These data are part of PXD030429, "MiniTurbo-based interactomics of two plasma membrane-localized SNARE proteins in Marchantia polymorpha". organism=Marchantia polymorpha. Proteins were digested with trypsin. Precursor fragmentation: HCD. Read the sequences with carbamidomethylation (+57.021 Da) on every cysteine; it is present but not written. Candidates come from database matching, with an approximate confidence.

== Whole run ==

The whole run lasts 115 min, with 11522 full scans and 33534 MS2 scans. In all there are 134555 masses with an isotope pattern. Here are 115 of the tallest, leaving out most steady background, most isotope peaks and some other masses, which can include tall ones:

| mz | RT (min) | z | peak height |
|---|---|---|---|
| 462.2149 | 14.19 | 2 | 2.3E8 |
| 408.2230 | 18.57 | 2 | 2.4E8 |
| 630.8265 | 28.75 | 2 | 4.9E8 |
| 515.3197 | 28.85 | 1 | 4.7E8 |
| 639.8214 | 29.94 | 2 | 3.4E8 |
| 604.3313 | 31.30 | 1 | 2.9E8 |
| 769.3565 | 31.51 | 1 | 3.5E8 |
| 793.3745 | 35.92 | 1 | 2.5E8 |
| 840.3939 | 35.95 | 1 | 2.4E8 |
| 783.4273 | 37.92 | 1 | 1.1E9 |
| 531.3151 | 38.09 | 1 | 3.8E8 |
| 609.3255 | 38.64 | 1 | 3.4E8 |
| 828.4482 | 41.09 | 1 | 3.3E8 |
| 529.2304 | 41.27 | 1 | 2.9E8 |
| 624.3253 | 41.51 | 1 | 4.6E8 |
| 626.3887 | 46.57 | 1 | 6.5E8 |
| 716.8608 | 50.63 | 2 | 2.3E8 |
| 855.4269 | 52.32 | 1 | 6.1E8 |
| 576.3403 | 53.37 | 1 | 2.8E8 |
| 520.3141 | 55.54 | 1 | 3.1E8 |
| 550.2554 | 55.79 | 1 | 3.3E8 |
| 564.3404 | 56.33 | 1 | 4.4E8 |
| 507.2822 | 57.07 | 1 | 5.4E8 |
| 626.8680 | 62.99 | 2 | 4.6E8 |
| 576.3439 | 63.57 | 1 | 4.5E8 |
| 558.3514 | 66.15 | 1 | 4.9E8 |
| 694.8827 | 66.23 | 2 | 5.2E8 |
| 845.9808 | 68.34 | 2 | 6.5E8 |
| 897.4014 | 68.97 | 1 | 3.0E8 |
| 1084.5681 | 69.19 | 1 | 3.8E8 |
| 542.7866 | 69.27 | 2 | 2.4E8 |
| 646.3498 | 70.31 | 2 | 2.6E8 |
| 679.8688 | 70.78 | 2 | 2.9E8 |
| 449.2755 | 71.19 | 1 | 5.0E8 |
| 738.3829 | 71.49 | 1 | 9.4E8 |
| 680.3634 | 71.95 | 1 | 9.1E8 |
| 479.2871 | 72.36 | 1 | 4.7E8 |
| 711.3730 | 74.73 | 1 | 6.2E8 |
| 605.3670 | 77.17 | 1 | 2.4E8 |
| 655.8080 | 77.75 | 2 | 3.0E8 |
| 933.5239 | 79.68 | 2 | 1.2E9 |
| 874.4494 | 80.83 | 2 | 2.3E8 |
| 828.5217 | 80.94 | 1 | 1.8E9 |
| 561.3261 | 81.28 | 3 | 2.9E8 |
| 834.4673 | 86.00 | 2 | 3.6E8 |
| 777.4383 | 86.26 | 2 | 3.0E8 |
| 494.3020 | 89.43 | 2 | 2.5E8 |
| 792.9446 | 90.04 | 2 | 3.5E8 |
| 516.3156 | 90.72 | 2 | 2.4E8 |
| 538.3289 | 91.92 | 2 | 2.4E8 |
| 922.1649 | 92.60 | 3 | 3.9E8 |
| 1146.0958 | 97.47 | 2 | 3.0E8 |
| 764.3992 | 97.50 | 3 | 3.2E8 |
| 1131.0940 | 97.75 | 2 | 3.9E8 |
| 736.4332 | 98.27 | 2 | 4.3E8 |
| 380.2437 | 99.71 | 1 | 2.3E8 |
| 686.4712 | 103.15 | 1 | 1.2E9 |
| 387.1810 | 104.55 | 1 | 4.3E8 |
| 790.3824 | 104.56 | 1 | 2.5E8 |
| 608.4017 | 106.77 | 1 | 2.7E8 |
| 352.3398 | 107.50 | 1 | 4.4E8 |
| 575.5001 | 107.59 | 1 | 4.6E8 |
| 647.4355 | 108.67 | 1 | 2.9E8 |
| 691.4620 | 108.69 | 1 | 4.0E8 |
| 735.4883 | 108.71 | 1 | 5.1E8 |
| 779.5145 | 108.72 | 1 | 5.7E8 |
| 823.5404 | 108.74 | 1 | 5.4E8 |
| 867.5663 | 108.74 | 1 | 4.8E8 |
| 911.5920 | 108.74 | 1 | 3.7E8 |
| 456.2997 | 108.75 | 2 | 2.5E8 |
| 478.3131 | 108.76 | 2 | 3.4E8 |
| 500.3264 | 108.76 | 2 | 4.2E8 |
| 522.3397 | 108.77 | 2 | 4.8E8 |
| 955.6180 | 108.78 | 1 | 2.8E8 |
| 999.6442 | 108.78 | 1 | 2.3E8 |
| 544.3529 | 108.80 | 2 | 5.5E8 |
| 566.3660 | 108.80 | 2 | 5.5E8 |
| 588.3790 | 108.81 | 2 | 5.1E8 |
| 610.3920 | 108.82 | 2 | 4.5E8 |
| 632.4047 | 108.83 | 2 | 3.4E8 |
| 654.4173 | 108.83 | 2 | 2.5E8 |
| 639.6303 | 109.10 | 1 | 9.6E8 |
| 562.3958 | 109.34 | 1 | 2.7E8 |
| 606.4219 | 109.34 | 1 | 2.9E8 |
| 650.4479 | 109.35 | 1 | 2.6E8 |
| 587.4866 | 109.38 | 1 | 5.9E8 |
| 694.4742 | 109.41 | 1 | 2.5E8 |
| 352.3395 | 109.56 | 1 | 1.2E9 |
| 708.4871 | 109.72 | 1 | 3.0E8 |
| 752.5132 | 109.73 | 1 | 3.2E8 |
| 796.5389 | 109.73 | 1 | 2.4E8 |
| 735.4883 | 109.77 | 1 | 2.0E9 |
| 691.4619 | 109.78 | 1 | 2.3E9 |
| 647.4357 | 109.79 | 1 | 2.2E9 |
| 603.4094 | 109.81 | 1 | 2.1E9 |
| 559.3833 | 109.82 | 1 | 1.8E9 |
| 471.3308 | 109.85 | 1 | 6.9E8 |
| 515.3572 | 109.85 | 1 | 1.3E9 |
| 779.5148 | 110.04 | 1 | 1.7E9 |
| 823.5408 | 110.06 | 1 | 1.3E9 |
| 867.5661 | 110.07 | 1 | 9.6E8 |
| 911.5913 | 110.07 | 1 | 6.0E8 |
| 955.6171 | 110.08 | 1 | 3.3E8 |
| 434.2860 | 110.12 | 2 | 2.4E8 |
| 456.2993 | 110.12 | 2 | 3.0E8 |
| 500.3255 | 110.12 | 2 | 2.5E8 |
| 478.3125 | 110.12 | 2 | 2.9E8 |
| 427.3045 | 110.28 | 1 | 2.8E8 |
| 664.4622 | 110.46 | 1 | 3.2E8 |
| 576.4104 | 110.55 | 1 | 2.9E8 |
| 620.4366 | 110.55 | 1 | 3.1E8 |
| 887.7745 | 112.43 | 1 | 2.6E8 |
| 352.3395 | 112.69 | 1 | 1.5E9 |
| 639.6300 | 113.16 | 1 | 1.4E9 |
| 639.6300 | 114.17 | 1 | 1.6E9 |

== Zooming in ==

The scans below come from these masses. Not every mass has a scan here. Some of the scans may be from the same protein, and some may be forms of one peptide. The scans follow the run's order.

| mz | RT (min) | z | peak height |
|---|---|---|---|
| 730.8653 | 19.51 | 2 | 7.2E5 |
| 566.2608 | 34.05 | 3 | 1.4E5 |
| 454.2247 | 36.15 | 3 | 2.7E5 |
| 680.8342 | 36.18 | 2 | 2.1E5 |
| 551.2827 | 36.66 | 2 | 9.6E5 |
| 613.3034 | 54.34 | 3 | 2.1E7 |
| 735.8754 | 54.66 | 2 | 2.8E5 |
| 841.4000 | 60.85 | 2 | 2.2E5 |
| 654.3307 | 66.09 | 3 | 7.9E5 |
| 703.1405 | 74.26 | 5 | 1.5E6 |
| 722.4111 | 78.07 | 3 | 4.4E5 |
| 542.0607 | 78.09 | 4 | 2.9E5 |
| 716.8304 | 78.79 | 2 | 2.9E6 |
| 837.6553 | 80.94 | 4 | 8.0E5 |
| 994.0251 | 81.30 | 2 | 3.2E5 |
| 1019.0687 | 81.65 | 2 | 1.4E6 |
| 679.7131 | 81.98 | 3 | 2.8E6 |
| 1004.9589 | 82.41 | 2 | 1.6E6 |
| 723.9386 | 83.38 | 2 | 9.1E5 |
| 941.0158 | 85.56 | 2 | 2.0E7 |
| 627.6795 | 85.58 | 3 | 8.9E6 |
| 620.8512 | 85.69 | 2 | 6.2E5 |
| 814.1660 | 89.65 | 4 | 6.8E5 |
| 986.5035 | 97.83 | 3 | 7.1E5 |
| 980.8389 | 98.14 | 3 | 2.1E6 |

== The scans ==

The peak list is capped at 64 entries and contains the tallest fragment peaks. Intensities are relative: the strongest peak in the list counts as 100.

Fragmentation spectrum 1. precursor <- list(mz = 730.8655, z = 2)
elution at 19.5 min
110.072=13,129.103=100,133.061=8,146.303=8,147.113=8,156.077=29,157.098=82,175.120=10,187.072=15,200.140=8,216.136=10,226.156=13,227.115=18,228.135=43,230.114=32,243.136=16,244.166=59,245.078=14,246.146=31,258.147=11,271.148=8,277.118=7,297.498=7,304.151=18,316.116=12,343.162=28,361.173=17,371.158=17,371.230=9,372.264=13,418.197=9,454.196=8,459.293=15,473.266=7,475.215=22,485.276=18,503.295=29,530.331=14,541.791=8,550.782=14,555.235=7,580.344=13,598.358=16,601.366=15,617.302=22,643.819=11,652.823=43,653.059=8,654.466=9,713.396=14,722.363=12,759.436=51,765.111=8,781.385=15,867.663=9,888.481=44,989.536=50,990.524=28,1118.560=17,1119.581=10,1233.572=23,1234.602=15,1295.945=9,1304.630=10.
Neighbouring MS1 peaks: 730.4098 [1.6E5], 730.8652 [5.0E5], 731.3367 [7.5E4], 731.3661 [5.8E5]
Interpreted peaks: y_1 +K = 147.11, y_2 +P = 244.17, y_3 +K = 372.26, y_4 +S = 459.29, y_5 +A = 530.33, y_6 +A = 601.37, y_8 +GT = 759.44, y_9 +E = 888.48, y_10 +T = 989.54, y_11 +E = 1118.56, y_12^2 +D = 617.30, y_13 +A = 1304.63, y_13^2 = 652.82, b_2 +GV = 157.10, b_3 +A = 228.14, b_4 +D = 343.16, y_2-18 = 226.16, y_11-18^2 = 550.78, y_13-18^2 = 643.82, b_5-18 = 454.20, b_6-18 = 555.24, a_2 = 129.10, a_3 = 200.14, internal AD = 187.07, internal SK = 216.14, internal GTA = 230.11, internal DE = 245.08, internal ADE = 316.12
Leading candidate: GVADETEGTAASKPK
Match probability: 99%

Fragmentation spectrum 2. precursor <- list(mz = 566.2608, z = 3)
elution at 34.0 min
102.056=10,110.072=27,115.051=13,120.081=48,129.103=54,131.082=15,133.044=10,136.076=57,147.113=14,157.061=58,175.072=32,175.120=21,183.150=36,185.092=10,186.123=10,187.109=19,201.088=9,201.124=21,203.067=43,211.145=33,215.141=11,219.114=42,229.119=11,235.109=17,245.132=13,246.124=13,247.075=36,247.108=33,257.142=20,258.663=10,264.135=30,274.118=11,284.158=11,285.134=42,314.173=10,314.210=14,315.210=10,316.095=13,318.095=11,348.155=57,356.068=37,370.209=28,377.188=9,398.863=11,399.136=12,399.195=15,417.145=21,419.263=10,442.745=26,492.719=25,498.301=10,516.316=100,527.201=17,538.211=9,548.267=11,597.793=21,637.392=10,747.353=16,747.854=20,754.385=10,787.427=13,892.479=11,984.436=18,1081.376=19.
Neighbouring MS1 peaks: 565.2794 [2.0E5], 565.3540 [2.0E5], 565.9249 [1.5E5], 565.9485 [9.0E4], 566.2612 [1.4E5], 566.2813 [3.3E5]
Interpreted peaks: y_1 +K = 147.11, y_4 +SGK = 419.26, y_5 +P = 516.32, y_5^2 = 258.66, y_8 +NYV = 892.48, y_13^2 = 747.35, b_2 +SD = 203.07, b_3 +D = 318.10, b_9 = 1081.38, y_1-18 = 129.10, y_5-18 = 498.30, a_2 = 175.07, internal PSGK = 370.21, imm(H) = 110.07, imm(F) = 120.08, imm(Y) = 136.08, y_13^2 13C = 747.85
Leading candidate: SDDSFDHNYVPSGKK selected as M+1
Match probability: 99%

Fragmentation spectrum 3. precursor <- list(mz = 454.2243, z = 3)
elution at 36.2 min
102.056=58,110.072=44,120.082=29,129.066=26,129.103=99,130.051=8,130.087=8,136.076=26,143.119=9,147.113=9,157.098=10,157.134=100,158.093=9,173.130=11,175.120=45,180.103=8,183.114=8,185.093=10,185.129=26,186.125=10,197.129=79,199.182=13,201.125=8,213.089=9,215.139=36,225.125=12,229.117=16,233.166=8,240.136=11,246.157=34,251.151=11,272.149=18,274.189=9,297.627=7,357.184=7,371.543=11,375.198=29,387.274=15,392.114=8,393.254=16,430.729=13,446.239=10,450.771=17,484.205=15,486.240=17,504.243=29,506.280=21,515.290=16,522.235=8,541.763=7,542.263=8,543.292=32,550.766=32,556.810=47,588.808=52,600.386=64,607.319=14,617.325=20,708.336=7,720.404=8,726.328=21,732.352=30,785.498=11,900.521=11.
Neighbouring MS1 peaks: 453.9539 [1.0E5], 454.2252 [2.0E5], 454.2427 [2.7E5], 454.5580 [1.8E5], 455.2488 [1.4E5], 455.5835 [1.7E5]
Interpreted peaks: y_1 +R = 175.12, y_2 +A = 246.16, y_3 +E = 375.20, y_4 +E = 504.24, y_5 +L = 617.33, y_6 +D = 732.35, y_7^2 +K = 430.73, y_1-17 = 158.09, y_3-18 = 357.18, y_9-18^2 = 550.77, b_2-18 = 225.13, b_6-18 = 726.33, a_1 = 102.06, a_2 = 215.14
Leading candidate: EIEEKDLEEAR
Match probability: 99%

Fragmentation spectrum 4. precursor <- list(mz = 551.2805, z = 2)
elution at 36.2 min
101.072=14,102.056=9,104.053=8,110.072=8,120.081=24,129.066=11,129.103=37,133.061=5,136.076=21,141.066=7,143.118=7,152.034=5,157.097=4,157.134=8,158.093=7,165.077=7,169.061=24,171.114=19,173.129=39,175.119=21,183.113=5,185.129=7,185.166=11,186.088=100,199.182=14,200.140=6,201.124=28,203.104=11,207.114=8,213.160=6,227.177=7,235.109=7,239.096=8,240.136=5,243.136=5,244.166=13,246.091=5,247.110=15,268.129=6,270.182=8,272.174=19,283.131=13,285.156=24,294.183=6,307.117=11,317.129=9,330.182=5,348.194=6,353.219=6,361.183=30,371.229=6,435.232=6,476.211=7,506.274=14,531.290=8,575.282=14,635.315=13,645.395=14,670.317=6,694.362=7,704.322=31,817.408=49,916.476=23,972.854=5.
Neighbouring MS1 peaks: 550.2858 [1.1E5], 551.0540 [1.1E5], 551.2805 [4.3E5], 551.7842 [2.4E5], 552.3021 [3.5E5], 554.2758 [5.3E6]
Interpreted peaks: y_1 +R = 175.12, y_3 +GE = 361.18, y_4 +D = 476.21, y_5 +V = 575.28, y_6 +E = 704.32, y_7 +L = 817.41, y_8 +V = 916.48, b_2 +GQ = 186.09, b_3 +V = 285.16, b_2-17 = 169.06, b_3-17 = 268.13, a_2 = 158.09, imm(Q) = 101.07, imm(E) = 102.06
Leading candidate: GQVLEVDGER
Match probability: 99%

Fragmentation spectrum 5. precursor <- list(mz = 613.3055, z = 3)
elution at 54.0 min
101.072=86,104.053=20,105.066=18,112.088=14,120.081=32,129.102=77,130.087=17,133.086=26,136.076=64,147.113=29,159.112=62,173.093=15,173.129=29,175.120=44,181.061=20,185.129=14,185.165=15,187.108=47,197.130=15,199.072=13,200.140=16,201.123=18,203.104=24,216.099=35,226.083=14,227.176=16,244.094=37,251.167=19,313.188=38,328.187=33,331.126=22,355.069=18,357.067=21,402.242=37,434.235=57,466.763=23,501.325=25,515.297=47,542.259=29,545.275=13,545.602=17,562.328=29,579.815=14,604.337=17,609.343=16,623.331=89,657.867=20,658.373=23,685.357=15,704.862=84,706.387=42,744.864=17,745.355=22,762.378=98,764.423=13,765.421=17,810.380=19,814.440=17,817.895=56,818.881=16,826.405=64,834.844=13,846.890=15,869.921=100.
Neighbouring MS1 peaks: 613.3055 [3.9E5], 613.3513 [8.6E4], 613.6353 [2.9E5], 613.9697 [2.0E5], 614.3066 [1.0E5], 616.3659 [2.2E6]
Interpreted peaks: y_1 +R = 175.12, y_4 +GLR = 501.33, y_4^2 = 251.17, y_10^2 = 515.30, y_11^2 +E = 579.82, y_12^2 +S = 623.33, y_13^2 +Y = 704.86, y_14^2 +D = 762.38, y_15^2 +Q = 826.41, y_16^2 +S = 869.92, b_2 +VS = 187.11, y_6-18^2 = 328.19, y_15-17^2 = 817.90, a_2 = 159.11, internal AT = 173.09, internal LA = 185.13, internal SQ = 216.10, internal QD = 244.09, internal SQD = 331.13, imm(Q) = 101.07, imm(R-17) = 112.09, imm(Y) = 136.08
Leading candidate: VSQDYSEATLAGDGLRR
Match probability: 99%

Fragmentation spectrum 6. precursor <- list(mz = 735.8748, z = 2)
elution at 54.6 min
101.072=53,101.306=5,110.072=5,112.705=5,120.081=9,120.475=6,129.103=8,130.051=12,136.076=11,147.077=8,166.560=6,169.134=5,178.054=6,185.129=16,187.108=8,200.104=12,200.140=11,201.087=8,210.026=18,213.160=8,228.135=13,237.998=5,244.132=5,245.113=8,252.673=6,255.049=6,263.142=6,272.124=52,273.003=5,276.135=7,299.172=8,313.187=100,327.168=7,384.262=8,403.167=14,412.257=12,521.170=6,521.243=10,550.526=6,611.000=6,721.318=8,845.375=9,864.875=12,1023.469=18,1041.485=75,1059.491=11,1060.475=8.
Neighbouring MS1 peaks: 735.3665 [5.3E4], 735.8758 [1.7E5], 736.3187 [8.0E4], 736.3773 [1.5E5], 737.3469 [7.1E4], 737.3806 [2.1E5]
Interpreted peaks: -
Leading candidate: none found

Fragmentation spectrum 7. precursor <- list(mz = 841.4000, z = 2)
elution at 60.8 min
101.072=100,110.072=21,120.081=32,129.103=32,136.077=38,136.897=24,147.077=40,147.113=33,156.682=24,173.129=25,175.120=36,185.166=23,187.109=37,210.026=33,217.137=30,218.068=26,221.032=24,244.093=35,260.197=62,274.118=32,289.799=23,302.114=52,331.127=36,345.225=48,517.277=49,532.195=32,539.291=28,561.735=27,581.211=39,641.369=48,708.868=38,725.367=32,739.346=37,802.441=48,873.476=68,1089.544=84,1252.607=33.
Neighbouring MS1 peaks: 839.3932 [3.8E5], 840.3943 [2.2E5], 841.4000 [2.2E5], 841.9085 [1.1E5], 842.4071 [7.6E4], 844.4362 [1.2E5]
Relative to scan 5, the neutral mass is about 156.11 Da lighter. The peaks in common include scan 5's b_2 and y_1. Moved by the same mass: scan 5's y_4 to 345.23 (y_3 here).
Interpreted peaks: y_1 +R = 175.12, y_3 +GL = 345.23, y_5 +GD = 517.28, y_8 +TLA = 802.44, y_9 +A = 873.48, y_11 +SE = 1089.54, y_12 +Y = 1252.61, b_2 +VS = 187.11, y_14-18^2 = 739.35, internal AGD = 244.09, internal SQD = 331.13, imm(Q) = 101.07, imm(Y) = 136.08
Leading candidate: VSQDYSEATLAGDGLR
Match probability: 90%

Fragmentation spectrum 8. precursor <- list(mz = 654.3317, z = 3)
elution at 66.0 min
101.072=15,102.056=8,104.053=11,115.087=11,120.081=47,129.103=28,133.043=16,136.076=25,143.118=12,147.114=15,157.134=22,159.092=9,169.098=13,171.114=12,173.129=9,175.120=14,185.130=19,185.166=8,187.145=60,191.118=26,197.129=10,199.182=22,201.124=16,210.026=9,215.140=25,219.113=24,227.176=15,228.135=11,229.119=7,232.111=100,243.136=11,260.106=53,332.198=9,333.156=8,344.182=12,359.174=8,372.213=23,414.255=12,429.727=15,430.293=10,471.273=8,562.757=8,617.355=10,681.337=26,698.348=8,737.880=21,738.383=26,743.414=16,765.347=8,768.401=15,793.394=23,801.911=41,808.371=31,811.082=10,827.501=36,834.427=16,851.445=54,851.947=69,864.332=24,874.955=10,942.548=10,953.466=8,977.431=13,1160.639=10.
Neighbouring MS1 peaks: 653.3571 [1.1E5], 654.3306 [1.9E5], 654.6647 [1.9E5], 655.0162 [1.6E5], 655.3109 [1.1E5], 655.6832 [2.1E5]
Interpreted peaks: y_1 +R = 175.12, y_3 +RV = 430.29, y_6 +PTD = 743.41, y_6^2 = 372.21, y_7^2 +D = 429.73, y_12^2 = 681.34, y_13^2 +L = 737.88, y_14^2 +Q = 801.91, y_15^2 +V = 851.45, b_2 +CV = 260.11, b_3 +V = 359.17, y_14-17^2 = 793.39, a_1 = 133.04, a_2 = 232.11, imm(Q) = 101.07, y_13^2 13C = 738.38, y_15^2 13C = 851.95
Leading candidate: CVVQLTSISDDPTDRVR
Match probability: 99%

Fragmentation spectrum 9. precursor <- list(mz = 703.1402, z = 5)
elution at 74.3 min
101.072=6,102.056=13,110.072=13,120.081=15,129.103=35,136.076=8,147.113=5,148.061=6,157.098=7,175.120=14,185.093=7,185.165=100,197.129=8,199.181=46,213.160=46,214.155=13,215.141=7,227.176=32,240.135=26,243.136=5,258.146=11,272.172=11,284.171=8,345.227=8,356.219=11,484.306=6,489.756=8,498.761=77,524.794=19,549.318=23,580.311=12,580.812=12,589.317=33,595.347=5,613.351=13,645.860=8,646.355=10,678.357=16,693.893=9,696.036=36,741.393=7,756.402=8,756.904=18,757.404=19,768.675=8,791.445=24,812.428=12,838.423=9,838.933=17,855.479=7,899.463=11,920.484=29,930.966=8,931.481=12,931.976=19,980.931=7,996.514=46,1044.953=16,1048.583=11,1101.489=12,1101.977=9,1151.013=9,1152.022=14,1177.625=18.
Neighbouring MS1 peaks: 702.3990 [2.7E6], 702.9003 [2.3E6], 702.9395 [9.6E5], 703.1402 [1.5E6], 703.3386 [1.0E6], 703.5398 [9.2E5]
Interpreted peaks: y_1 +K = 147.11, y_2 +H = 284.17, y_6 = 741.39, y_7 +A = 812.43, y_8 +S = 899.46, y_9 +P = 996.51, y_9^2 = 498.76, b_2 +IV = 213.16, b_20^2 = 1151.01, y_1-18 = 129.10, y_9-18^2 = 489.76, a_2 = 185.17, imm(Q) = 101.07, imm(E) = 102.06, imm(H) = 110.07, imm(F) = 120.08
Leading candidate: IVINDKGEAEFQDFHPESDELTPSAQESLHK selected as M+1
Match probability: 90%

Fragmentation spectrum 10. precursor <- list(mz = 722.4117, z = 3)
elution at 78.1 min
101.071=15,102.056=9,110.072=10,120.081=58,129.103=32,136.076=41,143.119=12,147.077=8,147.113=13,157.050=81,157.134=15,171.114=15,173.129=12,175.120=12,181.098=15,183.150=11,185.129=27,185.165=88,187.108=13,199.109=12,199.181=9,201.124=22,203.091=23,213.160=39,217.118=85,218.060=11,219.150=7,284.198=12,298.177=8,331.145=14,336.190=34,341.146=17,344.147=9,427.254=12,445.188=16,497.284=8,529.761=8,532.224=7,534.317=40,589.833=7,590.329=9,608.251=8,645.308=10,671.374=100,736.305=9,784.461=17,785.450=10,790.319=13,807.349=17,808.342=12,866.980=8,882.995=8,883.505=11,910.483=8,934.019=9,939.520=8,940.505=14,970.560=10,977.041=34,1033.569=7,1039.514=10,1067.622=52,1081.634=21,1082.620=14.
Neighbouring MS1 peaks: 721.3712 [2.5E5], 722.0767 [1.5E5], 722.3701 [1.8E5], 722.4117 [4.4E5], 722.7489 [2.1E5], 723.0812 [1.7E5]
Interpreted peaks: y_1 +K = 147.11, y_9 = 1067.62, y_9^2 = 534.32, y_15^2 = 883.00, y_17^2 +ST = 977.04, y_18^2 +L = 1033.57, b_2 +VL = 213.16, b_9 = 970.56, y_1-18 = 129.10, y_6-18 = 784.46, y_6-17 = 785.45, y_10-17^2 = 589.83, a_2 = 185.17, internal DID = 344.15, imm(Q) = 101.07, imm(E) = 102.06, y_10-17^2 13C = 590.33
Leading candidate: VLSTDIDLLQPPAELEKRK
Match probability: 90%

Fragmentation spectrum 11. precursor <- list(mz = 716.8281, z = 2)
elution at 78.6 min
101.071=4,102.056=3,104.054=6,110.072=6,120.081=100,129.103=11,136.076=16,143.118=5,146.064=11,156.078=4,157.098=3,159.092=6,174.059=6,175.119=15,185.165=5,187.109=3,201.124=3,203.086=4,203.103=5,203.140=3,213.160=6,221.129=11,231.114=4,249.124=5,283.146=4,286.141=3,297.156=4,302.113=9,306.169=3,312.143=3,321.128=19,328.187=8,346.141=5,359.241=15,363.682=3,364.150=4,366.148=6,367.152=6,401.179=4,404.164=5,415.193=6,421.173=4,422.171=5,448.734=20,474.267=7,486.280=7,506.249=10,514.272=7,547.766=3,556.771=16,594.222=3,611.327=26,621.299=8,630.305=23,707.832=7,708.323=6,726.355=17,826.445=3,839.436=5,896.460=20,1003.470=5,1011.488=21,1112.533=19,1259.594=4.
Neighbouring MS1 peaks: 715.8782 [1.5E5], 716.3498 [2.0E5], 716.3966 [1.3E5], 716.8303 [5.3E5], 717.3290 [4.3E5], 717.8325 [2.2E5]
Interpreted peaks: y_1 +R = 175.12, y_3 +AL = 359.24, y_4 +D = 474.27, y_5 +H = 611.33, y_6 +D = 726.36, y_6^2 = 363.68, y_7 +L = 839.44, y_8 +G = 896.46, y_8^2 = 448.73, y_9 +D = 1011.49, y_9^2 = 506.25, y_10 +T = 1112.53, y_10^2 = 556.77, y_11 +F = 1259.59, y_11^2 = 630.31, b_1 +[Acetyl]-M = 174.06, b_2 +F = 321.13, b_3 +T = 422.17, b_5 +DG = 594.22, y_10-18^2 = 547.77, y_11-18^2 = 621.30, b_3-18 = 404.16, a_1 = 146.06, parent-18^2 = 707.83, parent-17^2 = 708.32, internal FT-28 = 221.13, internal FT-18 = 231.11, internal FT = 249.12, internal DGL = 286.14, internal FTD-18 = 346.14, internal FTD = 364.15, internal FTDG = 421.17, imm(M) = 104.05, imm(H) = 110.07, imm(F) = 120.08
Leading candidate: [Acetyl]-MFTDGLDHDALR
Match probability: 99%

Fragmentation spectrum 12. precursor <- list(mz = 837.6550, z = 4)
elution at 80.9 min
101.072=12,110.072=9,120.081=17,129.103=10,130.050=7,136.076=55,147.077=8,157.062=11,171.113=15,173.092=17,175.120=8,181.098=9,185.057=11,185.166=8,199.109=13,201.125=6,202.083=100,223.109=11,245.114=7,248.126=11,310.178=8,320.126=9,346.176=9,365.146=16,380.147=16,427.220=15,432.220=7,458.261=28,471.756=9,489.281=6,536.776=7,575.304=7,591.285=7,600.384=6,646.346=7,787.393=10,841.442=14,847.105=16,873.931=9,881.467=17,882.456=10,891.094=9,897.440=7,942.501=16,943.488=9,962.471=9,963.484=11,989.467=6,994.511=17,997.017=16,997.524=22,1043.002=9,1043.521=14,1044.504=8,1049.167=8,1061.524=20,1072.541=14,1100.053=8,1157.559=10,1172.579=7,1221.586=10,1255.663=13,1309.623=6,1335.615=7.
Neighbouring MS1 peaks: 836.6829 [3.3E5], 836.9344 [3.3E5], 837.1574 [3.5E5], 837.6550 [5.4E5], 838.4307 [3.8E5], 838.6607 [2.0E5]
Interpreted peaks: y_1 +R = 175.12, y_5 = 489.28, y_9 = 942.50, y_9^2 = 471.76, y_11 +TE = 1172.58, y_12 +H = 1309.62, y_17^2 = 963.48, y_18^2 +C = 1043.52, y_19^2 +L = 1100.05, y_20^2 +D = 1157.56, y_23^3 +DIE = 891.09, y_25^3 +TI = 962.47, y_27^3 +YP = 1049.17, b_2 +SN = 202.08, b_3 +Y = 365.15, b_2-17 = 185.06, internal PTID = 427.22, imm(H) = 110.07, imm(Y) = 136.08
Leading candidate: SNYPTIDIEDLCYPQ[Deamidated]KVHTEPNELGVGTR selected as M+1
Match probability: 55%
Alternative assignments: SNYPTIDIEDLCYPQKVHTEPNELGVGTR selected as M+2, probability 30%
The extra dalton could be deamidation or an isotope peak.

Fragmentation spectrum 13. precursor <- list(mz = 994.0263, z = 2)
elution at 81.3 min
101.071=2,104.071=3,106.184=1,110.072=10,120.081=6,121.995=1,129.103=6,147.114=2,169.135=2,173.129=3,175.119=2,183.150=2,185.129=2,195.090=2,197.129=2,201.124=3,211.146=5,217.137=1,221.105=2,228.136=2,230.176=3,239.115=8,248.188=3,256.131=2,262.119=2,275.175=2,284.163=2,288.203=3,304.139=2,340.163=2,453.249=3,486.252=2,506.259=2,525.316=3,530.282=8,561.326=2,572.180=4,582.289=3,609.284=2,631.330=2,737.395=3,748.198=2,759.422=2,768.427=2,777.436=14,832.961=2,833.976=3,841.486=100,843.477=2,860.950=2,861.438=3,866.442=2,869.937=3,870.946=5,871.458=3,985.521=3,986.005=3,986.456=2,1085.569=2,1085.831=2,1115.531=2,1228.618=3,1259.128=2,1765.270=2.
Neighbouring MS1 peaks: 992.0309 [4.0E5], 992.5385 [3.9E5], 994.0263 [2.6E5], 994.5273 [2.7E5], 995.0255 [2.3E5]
Interpreted peaks: y_5 = 530.28, y_6 +T = 631.33, y_7 +K = 759.42, b_2 +HT = 239.12, b_3 +T = 340.16, b_4 +I = 453.25, b_5 +E = 582.29, b_10 = 1115.53, b_11 +L = 1228.62, b_16^2 = 870.95, y_16-17^2 = 866.44, b_2-18 = 221.11, parent-17^2 = 985.52, internal PVS = 284.16, imm(H) = 110.07, imm(F) = 120.08
Leading candidate: HTTIEFTGEVLKTPVSLD
Match probability: 99%

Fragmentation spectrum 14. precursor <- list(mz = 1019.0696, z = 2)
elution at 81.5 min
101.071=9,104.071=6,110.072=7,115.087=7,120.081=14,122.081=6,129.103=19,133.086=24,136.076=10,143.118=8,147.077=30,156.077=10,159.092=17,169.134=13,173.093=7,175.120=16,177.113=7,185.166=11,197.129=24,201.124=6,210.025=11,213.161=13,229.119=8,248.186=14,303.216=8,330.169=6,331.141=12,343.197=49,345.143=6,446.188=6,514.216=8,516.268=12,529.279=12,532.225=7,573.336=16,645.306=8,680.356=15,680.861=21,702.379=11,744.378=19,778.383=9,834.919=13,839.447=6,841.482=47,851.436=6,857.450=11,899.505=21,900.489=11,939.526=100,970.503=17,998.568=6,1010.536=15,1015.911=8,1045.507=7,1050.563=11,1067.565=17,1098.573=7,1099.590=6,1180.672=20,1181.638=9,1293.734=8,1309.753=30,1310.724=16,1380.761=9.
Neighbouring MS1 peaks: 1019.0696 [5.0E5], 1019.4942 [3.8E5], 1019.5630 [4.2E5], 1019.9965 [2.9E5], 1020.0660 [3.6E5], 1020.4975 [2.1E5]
Interpreted peaks: y_1 +R = 175.12, y_2 +K = 303.22, y_8 = 939.53, y_9 +Q = 1067.57, y_10 +L = 1180.67, y_11 +L = 1293.73, b_2 +VL = 213.16, b_5 +STD = 516.27, b_7 +ID = 744.38, b_8 +L = 857.45, y_9-17 = 1050.56, b_8-18 = 839.45, a_2 = 185.17, parent-17^2 = 1010.54, internal TDI = 330.17, imm(Q) = 101.07
Leading candidate: VLSTDIDLLQPPAELEKR
Match probability: 90%

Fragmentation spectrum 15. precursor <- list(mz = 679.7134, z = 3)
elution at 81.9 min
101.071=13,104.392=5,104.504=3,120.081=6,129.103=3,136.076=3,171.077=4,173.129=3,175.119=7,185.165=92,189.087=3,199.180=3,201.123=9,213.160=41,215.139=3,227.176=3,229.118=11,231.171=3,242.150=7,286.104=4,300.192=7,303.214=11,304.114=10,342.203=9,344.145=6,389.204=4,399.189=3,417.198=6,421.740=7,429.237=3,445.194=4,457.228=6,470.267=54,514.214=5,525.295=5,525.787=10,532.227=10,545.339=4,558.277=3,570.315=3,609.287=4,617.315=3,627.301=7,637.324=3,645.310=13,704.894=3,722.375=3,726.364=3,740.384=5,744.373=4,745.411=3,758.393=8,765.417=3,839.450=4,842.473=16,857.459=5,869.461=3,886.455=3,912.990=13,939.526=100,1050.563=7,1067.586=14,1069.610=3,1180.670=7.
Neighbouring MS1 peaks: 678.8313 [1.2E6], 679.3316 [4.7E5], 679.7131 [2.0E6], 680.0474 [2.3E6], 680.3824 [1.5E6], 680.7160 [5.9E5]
The same neutral mass as scan 14, in a different charge state and at about the same time. The peaks in common include scan 14's b_2, b_7, b_8, y_1, y_2, y_8, y_9 and y_10.
Interpreted peaks: y_1 +R = 175.12, y_2 +K = 303.21, y_4 +LE = 545.34, y_7 +PAE = 842.47, y_7^2 = 421.74, y_8 +P = 939.53, y_8^2 = 470.27, y_9 +Q = 1067.59, y_10 +L = 1180.67, y_12^2 +DL = 704.89, y_16^2 = 912.99, b_2 +VL = 213.16, b_3 +S = 300.19, b_7 = 744.37, b_8 +L = 857.46, y_9-17 = 1050.56, y_9-18^2 = 525.30, y_9-17^2 = 525.79, b_7-18 = 726.36, b_8-18 = 839.45, a_2 = 185.17, internal ST-18 = 171.08, internal LS-28 = 173.13, internal ST = 189.09, internal LL-28 = 199.18, internal LS = 201.12, internal LL = 227.18, internal DI = 229.12, internal LQ = 242.15, internal STD-18 = 286.10, internal STD = 304.11, internal IDL = 342.20, internal DID = 344.15, internal LSTD = 417.20, internal TDID = 445.19, internal DIDL = 457.23, internal PPAELE = 637.32, imm(Q) = 101.07
Leading candidate: VLSTDIDLLQPPAELEKR
Match probability: 99%

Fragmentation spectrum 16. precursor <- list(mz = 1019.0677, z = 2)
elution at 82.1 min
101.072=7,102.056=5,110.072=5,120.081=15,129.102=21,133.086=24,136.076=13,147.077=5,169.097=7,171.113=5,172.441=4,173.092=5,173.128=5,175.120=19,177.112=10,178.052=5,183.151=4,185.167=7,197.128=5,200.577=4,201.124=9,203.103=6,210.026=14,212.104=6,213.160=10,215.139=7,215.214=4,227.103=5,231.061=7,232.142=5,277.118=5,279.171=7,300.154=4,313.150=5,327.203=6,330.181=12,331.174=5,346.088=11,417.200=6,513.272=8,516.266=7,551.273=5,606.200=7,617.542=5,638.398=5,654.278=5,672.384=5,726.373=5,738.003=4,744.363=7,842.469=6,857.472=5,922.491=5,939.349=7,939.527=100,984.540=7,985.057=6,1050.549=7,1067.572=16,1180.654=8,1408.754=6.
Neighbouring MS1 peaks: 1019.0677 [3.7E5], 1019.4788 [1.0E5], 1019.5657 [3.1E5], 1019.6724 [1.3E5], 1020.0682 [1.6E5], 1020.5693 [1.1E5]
Same neutral mass as scan 15, at another charge and at about the same time. Recurring here: scan 15's b_2, b_7, b_8, y_1, y_7, y_8, y_9 and y_10.
Interpreted peaks: y_1 +R = 175.12, y_7 = 842.47, y_8 +P = 939.53, y_9 +Q = 1067.57, y_10 +L = 1180.65, y_12 +DL = 1408.75, b_2 +VL = 213.16, b_5 +STD = 516.27, b_7 +ID = 744.36, b_8 +L = 857.47, y_8-17 = 922.49, y_9-17 = 1050.55, b_7-18 = 726.37, a_2 = 185.17, internal LSTD = 417.20, imm(Q) = 101.07, imm(E) = 102.06
Leading candidate: VLSTDIDLLQPPAELEKR
Match probability: 99%

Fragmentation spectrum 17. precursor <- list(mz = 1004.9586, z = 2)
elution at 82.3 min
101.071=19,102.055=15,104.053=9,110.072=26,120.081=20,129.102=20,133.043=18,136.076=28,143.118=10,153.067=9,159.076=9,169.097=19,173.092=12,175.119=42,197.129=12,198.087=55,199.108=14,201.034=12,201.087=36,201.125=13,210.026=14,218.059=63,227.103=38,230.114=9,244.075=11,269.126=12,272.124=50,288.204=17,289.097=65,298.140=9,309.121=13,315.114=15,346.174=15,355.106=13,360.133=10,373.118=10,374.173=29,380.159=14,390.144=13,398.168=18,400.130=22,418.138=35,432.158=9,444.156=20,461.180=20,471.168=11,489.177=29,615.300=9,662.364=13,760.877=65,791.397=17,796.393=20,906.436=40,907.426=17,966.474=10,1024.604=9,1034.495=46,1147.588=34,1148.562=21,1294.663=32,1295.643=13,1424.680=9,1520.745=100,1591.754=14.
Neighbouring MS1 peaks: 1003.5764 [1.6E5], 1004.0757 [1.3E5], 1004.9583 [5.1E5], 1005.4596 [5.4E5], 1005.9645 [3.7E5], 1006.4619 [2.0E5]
Interpreted peaks: y_1 +R = 175.12, y_2 +L = 288.20, y_5 +CTL = 662.36, y_7 +DE = 906.44, y_8 +Q = 1034.50, y_9 +L = 1147.59, y_10 +F = 1294.66, y_12 +PE = 1520.75, y_12^2 = 760.88, y_13^2 +A = 796.39, b_2 +GC = 218.06, b_3 +A = 289.10, b_4 +E = 418.14, b_5 +A = 489.18, b_4-18 = 400.13, b_5-18 = 471.17, a_4 = 390.14, a_5 = 461.18, internal AP = 169.10, internal AE-28 = 173.09, internal PE-28 = 199.11, internal AE = 201.09, internal PE = 227.10, internal AEA = 272.12, internal EAP = 298.14, internal PEF = 374.17, internal CAEA = 432.16, imm(Q) = 101.07, imm(E) = 102.06, imm(F) = 120.08, imm(C(cam)) = 133.04
Leading candidate: GCAEAPEFLQDECTLLR
Match probability: 99%

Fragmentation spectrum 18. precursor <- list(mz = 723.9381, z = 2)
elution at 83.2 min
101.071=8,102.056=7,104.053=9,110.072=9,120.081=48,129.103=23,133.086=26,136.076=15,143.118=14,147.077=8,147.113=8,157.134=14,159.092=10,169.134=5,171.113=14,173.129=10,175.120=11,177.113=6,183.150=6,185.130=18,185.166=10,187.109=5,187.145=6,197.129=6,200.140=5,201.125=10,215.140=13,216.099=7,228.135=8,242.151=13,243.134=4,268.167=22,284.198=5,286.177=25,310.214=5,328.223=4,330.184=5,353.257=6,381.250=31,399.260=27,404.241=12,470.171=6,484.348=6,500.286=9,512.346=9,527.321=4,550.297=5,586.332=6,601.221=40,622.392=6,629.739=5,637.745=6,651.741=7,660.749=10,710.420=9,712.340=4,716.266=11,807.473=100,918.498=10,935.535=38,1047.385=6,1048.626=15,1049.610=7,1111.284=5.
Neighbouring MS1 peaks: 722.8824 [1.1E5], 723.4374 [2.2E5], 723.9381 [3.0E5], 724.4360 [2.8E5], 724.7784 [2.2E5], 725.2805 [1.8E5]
Interpreted peaks: y_1 +R = 175.12, y_4 +PVE = 500.29, y_6 +PL = 710.42, y_7 +P = 807.47, y_7^2 = 404.24, y_8 +Q = 935.54, y_9 +I = 1048.63, b_2 +AL = 185.13, b_3 +T = 286.18, b_4 +L = 399.26, b_5 +I = 512.35, y_8-17 = 918.50, b_3-18 = 268.17, b_4-18 = 381.25, b_6-18 = 622.39, a_2 = 157.13, a_5 = 484.35, internal PV-28 = 169.13, internal LT-28 = 187.15, internal PV = 197.13, internal LT = 215.14, internal IQ = 242.15, internal LPV = 310.21, internal LTL = 328.22, imm(Q) = 101.07, imm(E) = 102.06
Leading candidate: ALTLIQPPLPVER
Match probability: 99%

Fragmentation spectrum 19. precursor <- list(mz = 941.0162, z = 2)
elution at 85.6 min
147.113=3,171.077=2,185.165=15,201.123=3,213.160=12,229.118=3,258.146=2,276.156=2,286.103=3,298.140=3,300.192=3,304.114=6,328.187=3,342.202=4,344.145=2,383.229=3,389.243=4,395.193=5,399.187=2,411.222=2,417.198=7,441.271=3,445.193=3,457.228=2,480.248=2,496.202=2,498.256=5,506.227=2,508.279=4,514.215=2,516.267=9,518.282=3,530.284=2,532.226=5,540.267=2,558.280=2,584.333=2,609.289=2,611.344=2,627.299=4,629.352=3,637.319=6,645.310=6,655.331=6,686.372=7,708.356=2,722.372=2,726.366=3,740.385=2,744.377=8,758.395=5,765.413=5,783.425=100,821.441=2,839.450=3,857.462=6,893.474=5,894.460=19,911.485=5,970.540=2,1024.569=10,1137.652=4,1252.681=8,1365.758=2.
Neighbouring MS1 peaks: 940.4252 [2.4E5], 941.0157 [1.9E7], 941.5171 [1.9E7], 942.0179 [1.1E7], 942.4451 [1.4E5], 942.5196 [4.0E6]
Relative to scan 15, the neutral mass is about 156.10 Da lighter. The peaks in common include that scan's b_2, b_3, b_7 and b_8. Moved by the same mass: that scan's y_2 to 147.11 (y_1 here), y_4 to 389.24 (y_3 here), y_7 to 686.37 (y_6 here), y_8 to 783.43 (y_7 here), y_9 to 911.49 (y_8 here).
Interpreted peaks: y_1 +K = 147.11, y_2 +E = 276.16, y_3 +L = 389.24, y_4 +E = 518.28, y_6 +PA = 686.37, y_7 +P = 783.43, y_8 +Q = 911.49, y_9 +L = 1024.57, y_10 +L = 1137.65, y_11 +D = 1252.68, y_12 +I = 1365.76, b_2 +VL = 213.16, b_3 +S = 300.19, b_5 +TD = 516.27, b_6 +I = 629.35, b_7 +D = 744.38, b_8 +L = 857.46, b_9 +L = 970.54, y_2-18 = 258.15, y_7-18 = 765.41, y_8-18 = 893.47, y_8-17 = 894.46, b_4-18 = 383.23, b_5-18 = 498.26, b_6-18 = 611.34, b_7-18 = 726.37, b_8-18 = 839.45, a_2 = 185.17, internal LS = 201.12, internal DI = 229.12, internal STD-18 = 286.10, internal PAE = 298.14, internal STD = 304.11, internal IDL = 342.20, internal DID = 344.15, internal PPAE = 395.19, internal PAEL = 411.22, internal LSTD = 417.20, internal TDID = 445.19, internal DIDL = 457.23, internal PPAEL = 508.28, internal PAELE = 540.27, internal PPAELE = 637.32
Leading candidate: VLSTDIDLLQPPAELEK
Match probability: 99%

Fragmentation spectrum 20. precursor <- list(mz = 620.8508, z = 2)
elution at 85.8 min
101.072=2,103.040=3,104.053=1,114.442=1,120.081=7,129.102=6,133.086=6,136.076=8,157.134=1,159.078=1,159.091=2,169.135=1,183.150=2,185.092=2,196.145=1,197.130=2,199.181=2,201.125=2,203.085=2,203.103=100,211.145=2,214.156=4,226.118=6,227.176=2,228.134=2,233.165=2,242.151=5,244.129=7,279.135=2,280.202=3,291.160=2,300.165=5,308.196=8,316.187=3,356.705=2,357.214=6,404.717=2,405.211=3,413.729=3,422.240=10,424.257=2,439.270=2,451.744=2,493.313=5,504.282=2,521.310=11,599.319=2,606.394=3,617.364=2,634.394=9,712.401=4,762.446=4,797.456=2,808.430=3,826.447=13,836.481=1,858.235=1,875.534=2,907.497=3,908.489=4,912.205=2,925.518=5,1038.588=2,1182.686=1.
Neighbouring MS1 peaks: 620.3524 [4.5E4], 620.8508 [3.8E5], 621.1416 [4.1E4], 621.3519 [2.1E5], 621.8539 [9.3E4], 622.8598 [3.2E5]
Interpreted peaks: y_2 +PS = 203.10, y_3 +L = 316.19, y_8 = 836.48, b_2 +QI = 242.15, b_3 +Y = 405.21, b_5 +PP = 599.32, b_6 +I = 712.40, b_7 +N = 826.45, b_8 +V = 925.52, b_9 +L = 1038.59, y_2-18 = 185.09, b_7-18 = 808.43, b_8-18 = 907.50, b_8-17 = 908.49, a_1 = 101.07, a_2 = 214.16, internal PI-28 = 183.15, internal PI = 211.15, internal IN = 228.13, internal PPI = 308.20, internal PPIN = 422.24, internal PINV = 424.26, internal PPINV = 521.31, internal PPINVL = 634.39, imm(Y) = 136.08
Leading candidate: QIYPPINVLPS
Match probability: 98%

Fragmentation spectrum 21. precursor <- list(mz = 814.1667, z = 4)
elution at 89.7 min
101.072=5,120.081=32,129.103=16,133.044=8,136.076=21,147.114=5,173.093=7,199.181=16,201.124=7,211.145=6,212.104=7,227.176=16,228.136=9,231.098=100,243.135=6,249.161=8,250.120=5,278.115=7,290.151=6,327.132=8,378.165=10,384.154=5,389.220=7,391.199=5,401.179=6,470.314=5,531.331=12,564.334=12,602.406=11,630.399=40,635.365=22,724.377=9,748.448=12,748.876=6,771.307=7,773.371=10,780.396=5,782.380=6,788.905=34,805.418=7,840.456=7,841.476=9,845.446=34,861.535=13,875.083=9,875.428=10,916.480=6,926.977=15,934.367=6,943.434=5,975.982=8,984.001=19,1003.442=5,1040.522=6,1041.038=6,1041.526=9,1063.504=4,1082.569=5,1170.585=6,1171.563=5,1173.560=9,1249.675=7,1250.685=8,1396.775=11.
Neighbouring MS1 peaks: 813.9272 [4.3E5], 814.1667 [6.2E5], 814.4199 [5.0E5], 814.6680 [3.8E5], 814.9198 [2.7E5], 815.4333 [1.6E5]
Interpreted peaks: y_1 +K = 147.11, y_5 = 564.33, y_6 +A = 635.37, y_7 +I = 748.45, y_8 +L = 861.54, y_13^2 = 724.38, y_14^2 +E = 788.91, y_15^2 +I = 845.45, y_16^2 +Y = 926.98, y_17^2 +N = 984.00, y_23^3 = 875.08, b_5 = 531.33, b_6 +V = 630.40, b_11 = 1173.56, b_14^2 +LNY = 782.38, y_1-18 = 129.10, y_14-17^2 = 780.40, b_14-18^2 = 773.37, a_6 = 602.41, internal LI-28 = 199.18, internal PN = 212.10, internal LI = 227.18, internal LN = 228.14, internal IE = 243.14, internal NY-28 = 250.12, internal NY = 278.12, internal AAF = 290.15, internal PND = 327.13, internal PNDG = 384.15, internal AAFV = 389.22, internal LNY = 391.20, imm(F) = 120.08, imm(C(cam)) = 133.04, imm(Y) = 136.08
Leading candidate: KIAAFVPNDGCLNYIEENDEVLIAGFGRK selected as M+1
Match probability: 90%

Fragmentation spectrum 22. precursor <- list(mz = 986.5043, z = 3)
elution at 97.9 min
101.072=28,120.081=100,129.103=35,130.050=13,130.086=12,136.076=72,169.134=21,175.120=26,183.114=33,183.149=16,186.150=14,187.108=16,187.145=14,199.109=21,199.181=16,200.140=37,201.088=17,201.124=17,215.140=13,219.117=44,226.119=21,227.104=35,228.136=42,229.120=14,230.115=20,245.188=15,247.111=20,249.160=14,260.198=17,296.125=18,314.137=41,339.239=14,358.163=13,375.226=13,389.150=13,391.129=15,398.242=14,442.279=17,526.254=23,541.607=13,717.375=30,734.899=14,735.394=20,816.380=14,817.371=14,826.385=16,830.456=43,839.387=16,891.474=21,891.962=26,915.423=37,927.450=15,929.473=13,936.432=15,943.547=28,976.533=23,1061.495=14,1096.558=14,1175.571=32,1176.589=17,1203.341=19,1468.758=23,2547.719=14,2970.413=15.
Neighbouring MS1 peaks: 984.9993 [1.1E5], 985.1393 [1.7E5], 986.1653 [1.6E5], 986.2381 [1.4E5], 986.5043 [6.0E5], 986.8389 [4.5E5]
Interpreted peaks: y_2 +LK = 260.20, y_3 +D = 375.23, y_6 +DVQ = 717.38, y_7 +I = 830.46, y_8 +I = 943.55, y_13^2 = 734.90, y_16^2 +PES = 891.47, b_2 +M[Oxidation]V = 247.11, b_10 = 915.42, b_12 +FL = 1175.57, y_1-18 = 129.10, y_1-17 = 130.09, b_2-64 = 183.11, a_2 = 219.12, internal PGA = 226.12, internal PES-18 = 296.13, internal PES = 314.14, internal DEL = 358.16, internal PADEL = 526.25, imm(Q) = 101.07, imm(F) = 120.08, y_13^2 13C = 735.39
Leading candidate: M[Oxidation]VPGAGDATVFLPESPADELIIDVQDLK selected as M+1
Match probability: 90%

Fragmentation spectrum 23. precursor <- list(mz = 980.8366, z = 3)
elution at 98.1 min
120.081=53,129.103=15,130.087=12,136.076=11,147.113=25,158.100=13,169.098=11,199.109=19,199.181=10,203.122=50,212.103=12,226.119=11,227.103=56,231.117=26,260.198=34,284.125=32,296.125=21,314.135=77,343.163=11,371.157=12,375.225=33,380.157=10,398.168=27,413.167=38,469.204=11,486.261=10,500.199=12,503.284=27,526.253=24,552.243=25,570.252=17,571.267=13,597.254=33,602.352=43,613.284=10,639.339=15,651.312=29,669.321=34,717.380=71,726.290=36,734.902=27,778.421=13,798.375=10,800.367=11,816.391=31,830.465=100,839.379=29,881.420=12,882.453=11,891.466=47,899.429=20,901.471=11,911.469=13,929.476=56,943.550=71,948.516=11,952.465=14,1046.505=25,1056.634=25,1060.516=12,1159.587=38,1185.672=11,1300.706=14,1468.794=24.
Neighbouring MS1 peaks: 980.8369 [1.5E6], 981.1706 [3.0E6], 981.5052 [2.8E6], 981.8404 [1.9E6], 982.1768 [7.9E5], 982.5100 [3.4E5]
Interpreted peaks: y_1 +K = 147.11, y_2 +L = 260.20, y_3 +D = 375.23, y_4 +Q = 503.28, y_5 +V = 602.35, y_6 +D = 717.38, y_7 +I = 830.47, y_8 +I = 943.55, y_9 +L = 1056.63, y_10 +E = 1185.67, y_11 +D = 1300.71, y_13 +PA = 1468.79, y_13^2 = 734.90, y_14^2 +S = 778.42, y_16^2 +PE = 891.47, b_2 +MV = 231.12, b_9 = 800.37, b_10 +V = 899.43, b_11 +F = 1046.51, b_12 +L = 1159.59, y_1-18 = 129.10, y_1-17 = 130.09, y_4-17 = 486.26, y_16-18^2 = 882.45, b_10-18 = 881.42, a_2 = 203.12, internal PA = 169.10, internal PE-28 = 199.11, internal PGA = 226.12, internal PE = 227.10, internal PAD = 284.13, internal PES-18 = 296.13, internal PES = 314.14, internal DVQ = 343.16, internal SPAD = 371.16, internal PGAGD = 398.17, internal PADE = 413.17, internal PGAGDA = 469.20, internal PADEL = 526.25, internal PESPAD = 597.25, internal PADELI = 639.34, imm(F) = 120.08
Leading candidate: MVPGAGDATVFLPESPADELIIDVQDLK
Match probability: 99%

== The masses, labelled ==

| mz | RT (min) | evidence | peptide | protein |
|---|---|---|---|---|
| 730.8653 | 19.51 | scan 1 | GVADETEGTAASKPK | Uncharacterized protein (A0AAF6AR30) |
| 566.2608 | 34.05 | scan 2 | SDDSFDHNYVPSGKK selected as M+1 | Uncharacterized protein (A0AAF6AR30) |
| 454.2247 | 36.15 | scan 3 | EIEEKDLEEAR | Eukaryotic translation initiation factor 3 subunit A (A0AAF6B5K3) |
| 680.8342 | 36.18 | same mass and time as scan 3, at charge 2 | EIEEKDLEEAR | Eukaryotic translation initiation factor 3 subunit A (A0AAF6B5K3) |
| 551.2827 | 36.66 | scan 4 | GQVLEVDGER | Vacuolar proton pump subunit B (A0A176VJW0) |
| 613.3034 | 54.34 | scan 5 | VSQDYSEATLAGDGLRR | Uncharacterized protein (A0AAF6AR30) |
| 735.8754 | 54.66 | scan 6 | no label | - |
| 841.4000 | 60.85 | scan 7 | VSQDYSEATLAGDGLR | Uncharacterized protein (A0AAF6AR30) |
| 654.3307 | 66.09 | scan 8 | CVVQLTSISDDPTDRVR | Uncharacterized protein (A0AAF6AR30) |
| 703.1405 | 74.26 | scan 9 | IVINDKGEAEFQDFHPESDELTPSAQESLHK selected as M+1 | Uncharacterized protein (A0AAF6AR30) |
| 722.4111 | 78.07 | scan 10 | VLSTDIDLLQPPAELEKRK | 40S ribosomal protein S27 (A0AAF6BGL9) |
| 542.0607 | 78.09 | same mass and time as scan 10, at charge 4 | VLSTDIDLLQPPAELEKRK | 40S ribosomal protein S27 (A0AAF6BGL9) |
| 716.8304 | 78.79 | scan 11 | [Acetyl]-MFTDGLDHDALR | Uncharacterized protein (A0AAF6AR30) |
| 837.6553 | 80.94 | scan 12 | SNYPTIDIEDLCYPQ[Deamidated]KVHTEPNELGVGTR selected as M+1 (uncertain) | Uncharacterized protein (A0AAF6AR30) |
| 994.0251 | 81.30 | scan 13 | HTTIEFTGEVLKTPVSLD | Vacuolar proton pump subunit B (A0A176VJW0) |
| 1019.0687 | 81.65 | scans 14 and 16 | VLSTDIDLLQPPAELEKR | 40S ribosomal protein S27 (A0AAF6BGL9) |
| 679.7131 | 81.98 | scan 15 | VLSTDIDLLQPPAELEKR | 40S ribosomal protein S27 (A0AAF6BGL9) |
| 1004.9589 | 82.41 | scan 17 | GCAEAPEFLQDECTLLR | Uncharacterized protein (A0AAF6AR30) |
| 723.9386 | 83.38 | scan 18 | ALTLIQPPLPVER | Eukaryotic translation initiation factor 3 subunit A (A0AAF6B5K3) |
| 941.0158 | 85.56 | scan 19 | VLSTDIDLLQPPAELEK | 40S ribosomal protein S27 (A0AAF6BGL9) |
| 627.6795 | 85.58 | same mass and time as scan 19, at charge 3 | VLSTDIDLLQPPAELEK | 40S ribosomal protein S27 (A0AAF6BGL9) |
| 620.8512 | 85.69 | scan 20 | QIYPPINVLPS | Vacuolar proton pump subunit B (A0A176VJW0) |
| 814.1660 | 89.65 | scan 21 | KIAAFVPNDGCLNYIEENDEVLIAGFGRK selected as M+1 | 40S ribosomal protein S23 (A0A176WKW9) |
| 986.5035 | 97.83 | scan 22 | M[Oxidation]VPGAGDATVFLPESPADELIIDVQDLK selected as M+1 | Uncharacterized protein (A0AAF6AR30) |
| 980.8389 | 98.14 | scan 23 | MVPGAGDATVFLPESPADELIIDVQDLK | Uncharacterized protein (A0AAF6AR30) |

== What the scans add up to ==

- Scans 1, 2, 5, 7, 8, 9, 11, 12, 17, 22 and 23: 10 peptides of Uncharacterized protein (Mp_1g17040, A0AAF6AR30). These scans cover residues 1-12, 148-162, 218-248, 301-329, 333-349, 472-488, 508-522, 657-684 and 691-707 of its 1376 residues.
- Scans 3 and 18: 2 peptides of Eukaryotic translation initiation factor 3 subunit A (Mp_4g02610, A0AAF6B5K3). These scans cover residues 530-542 and 623-633 of its 1094 residues.
- Scans 4, 13 and 20: 3 peptides of Vacuolar proton pump subunit B (AXG93_2584s1400, A0A176VJW0). These scans cover residues 186-195, 211-228 and 501-511 of its 626 residues.
- Scans 10, 14, 15, 16 and 19: 3 peptides of 40S ribosomal protein S27 (Mp_5g09510, A0AAF6BGL9). These scans cover residues 2-20 of its 86 residues.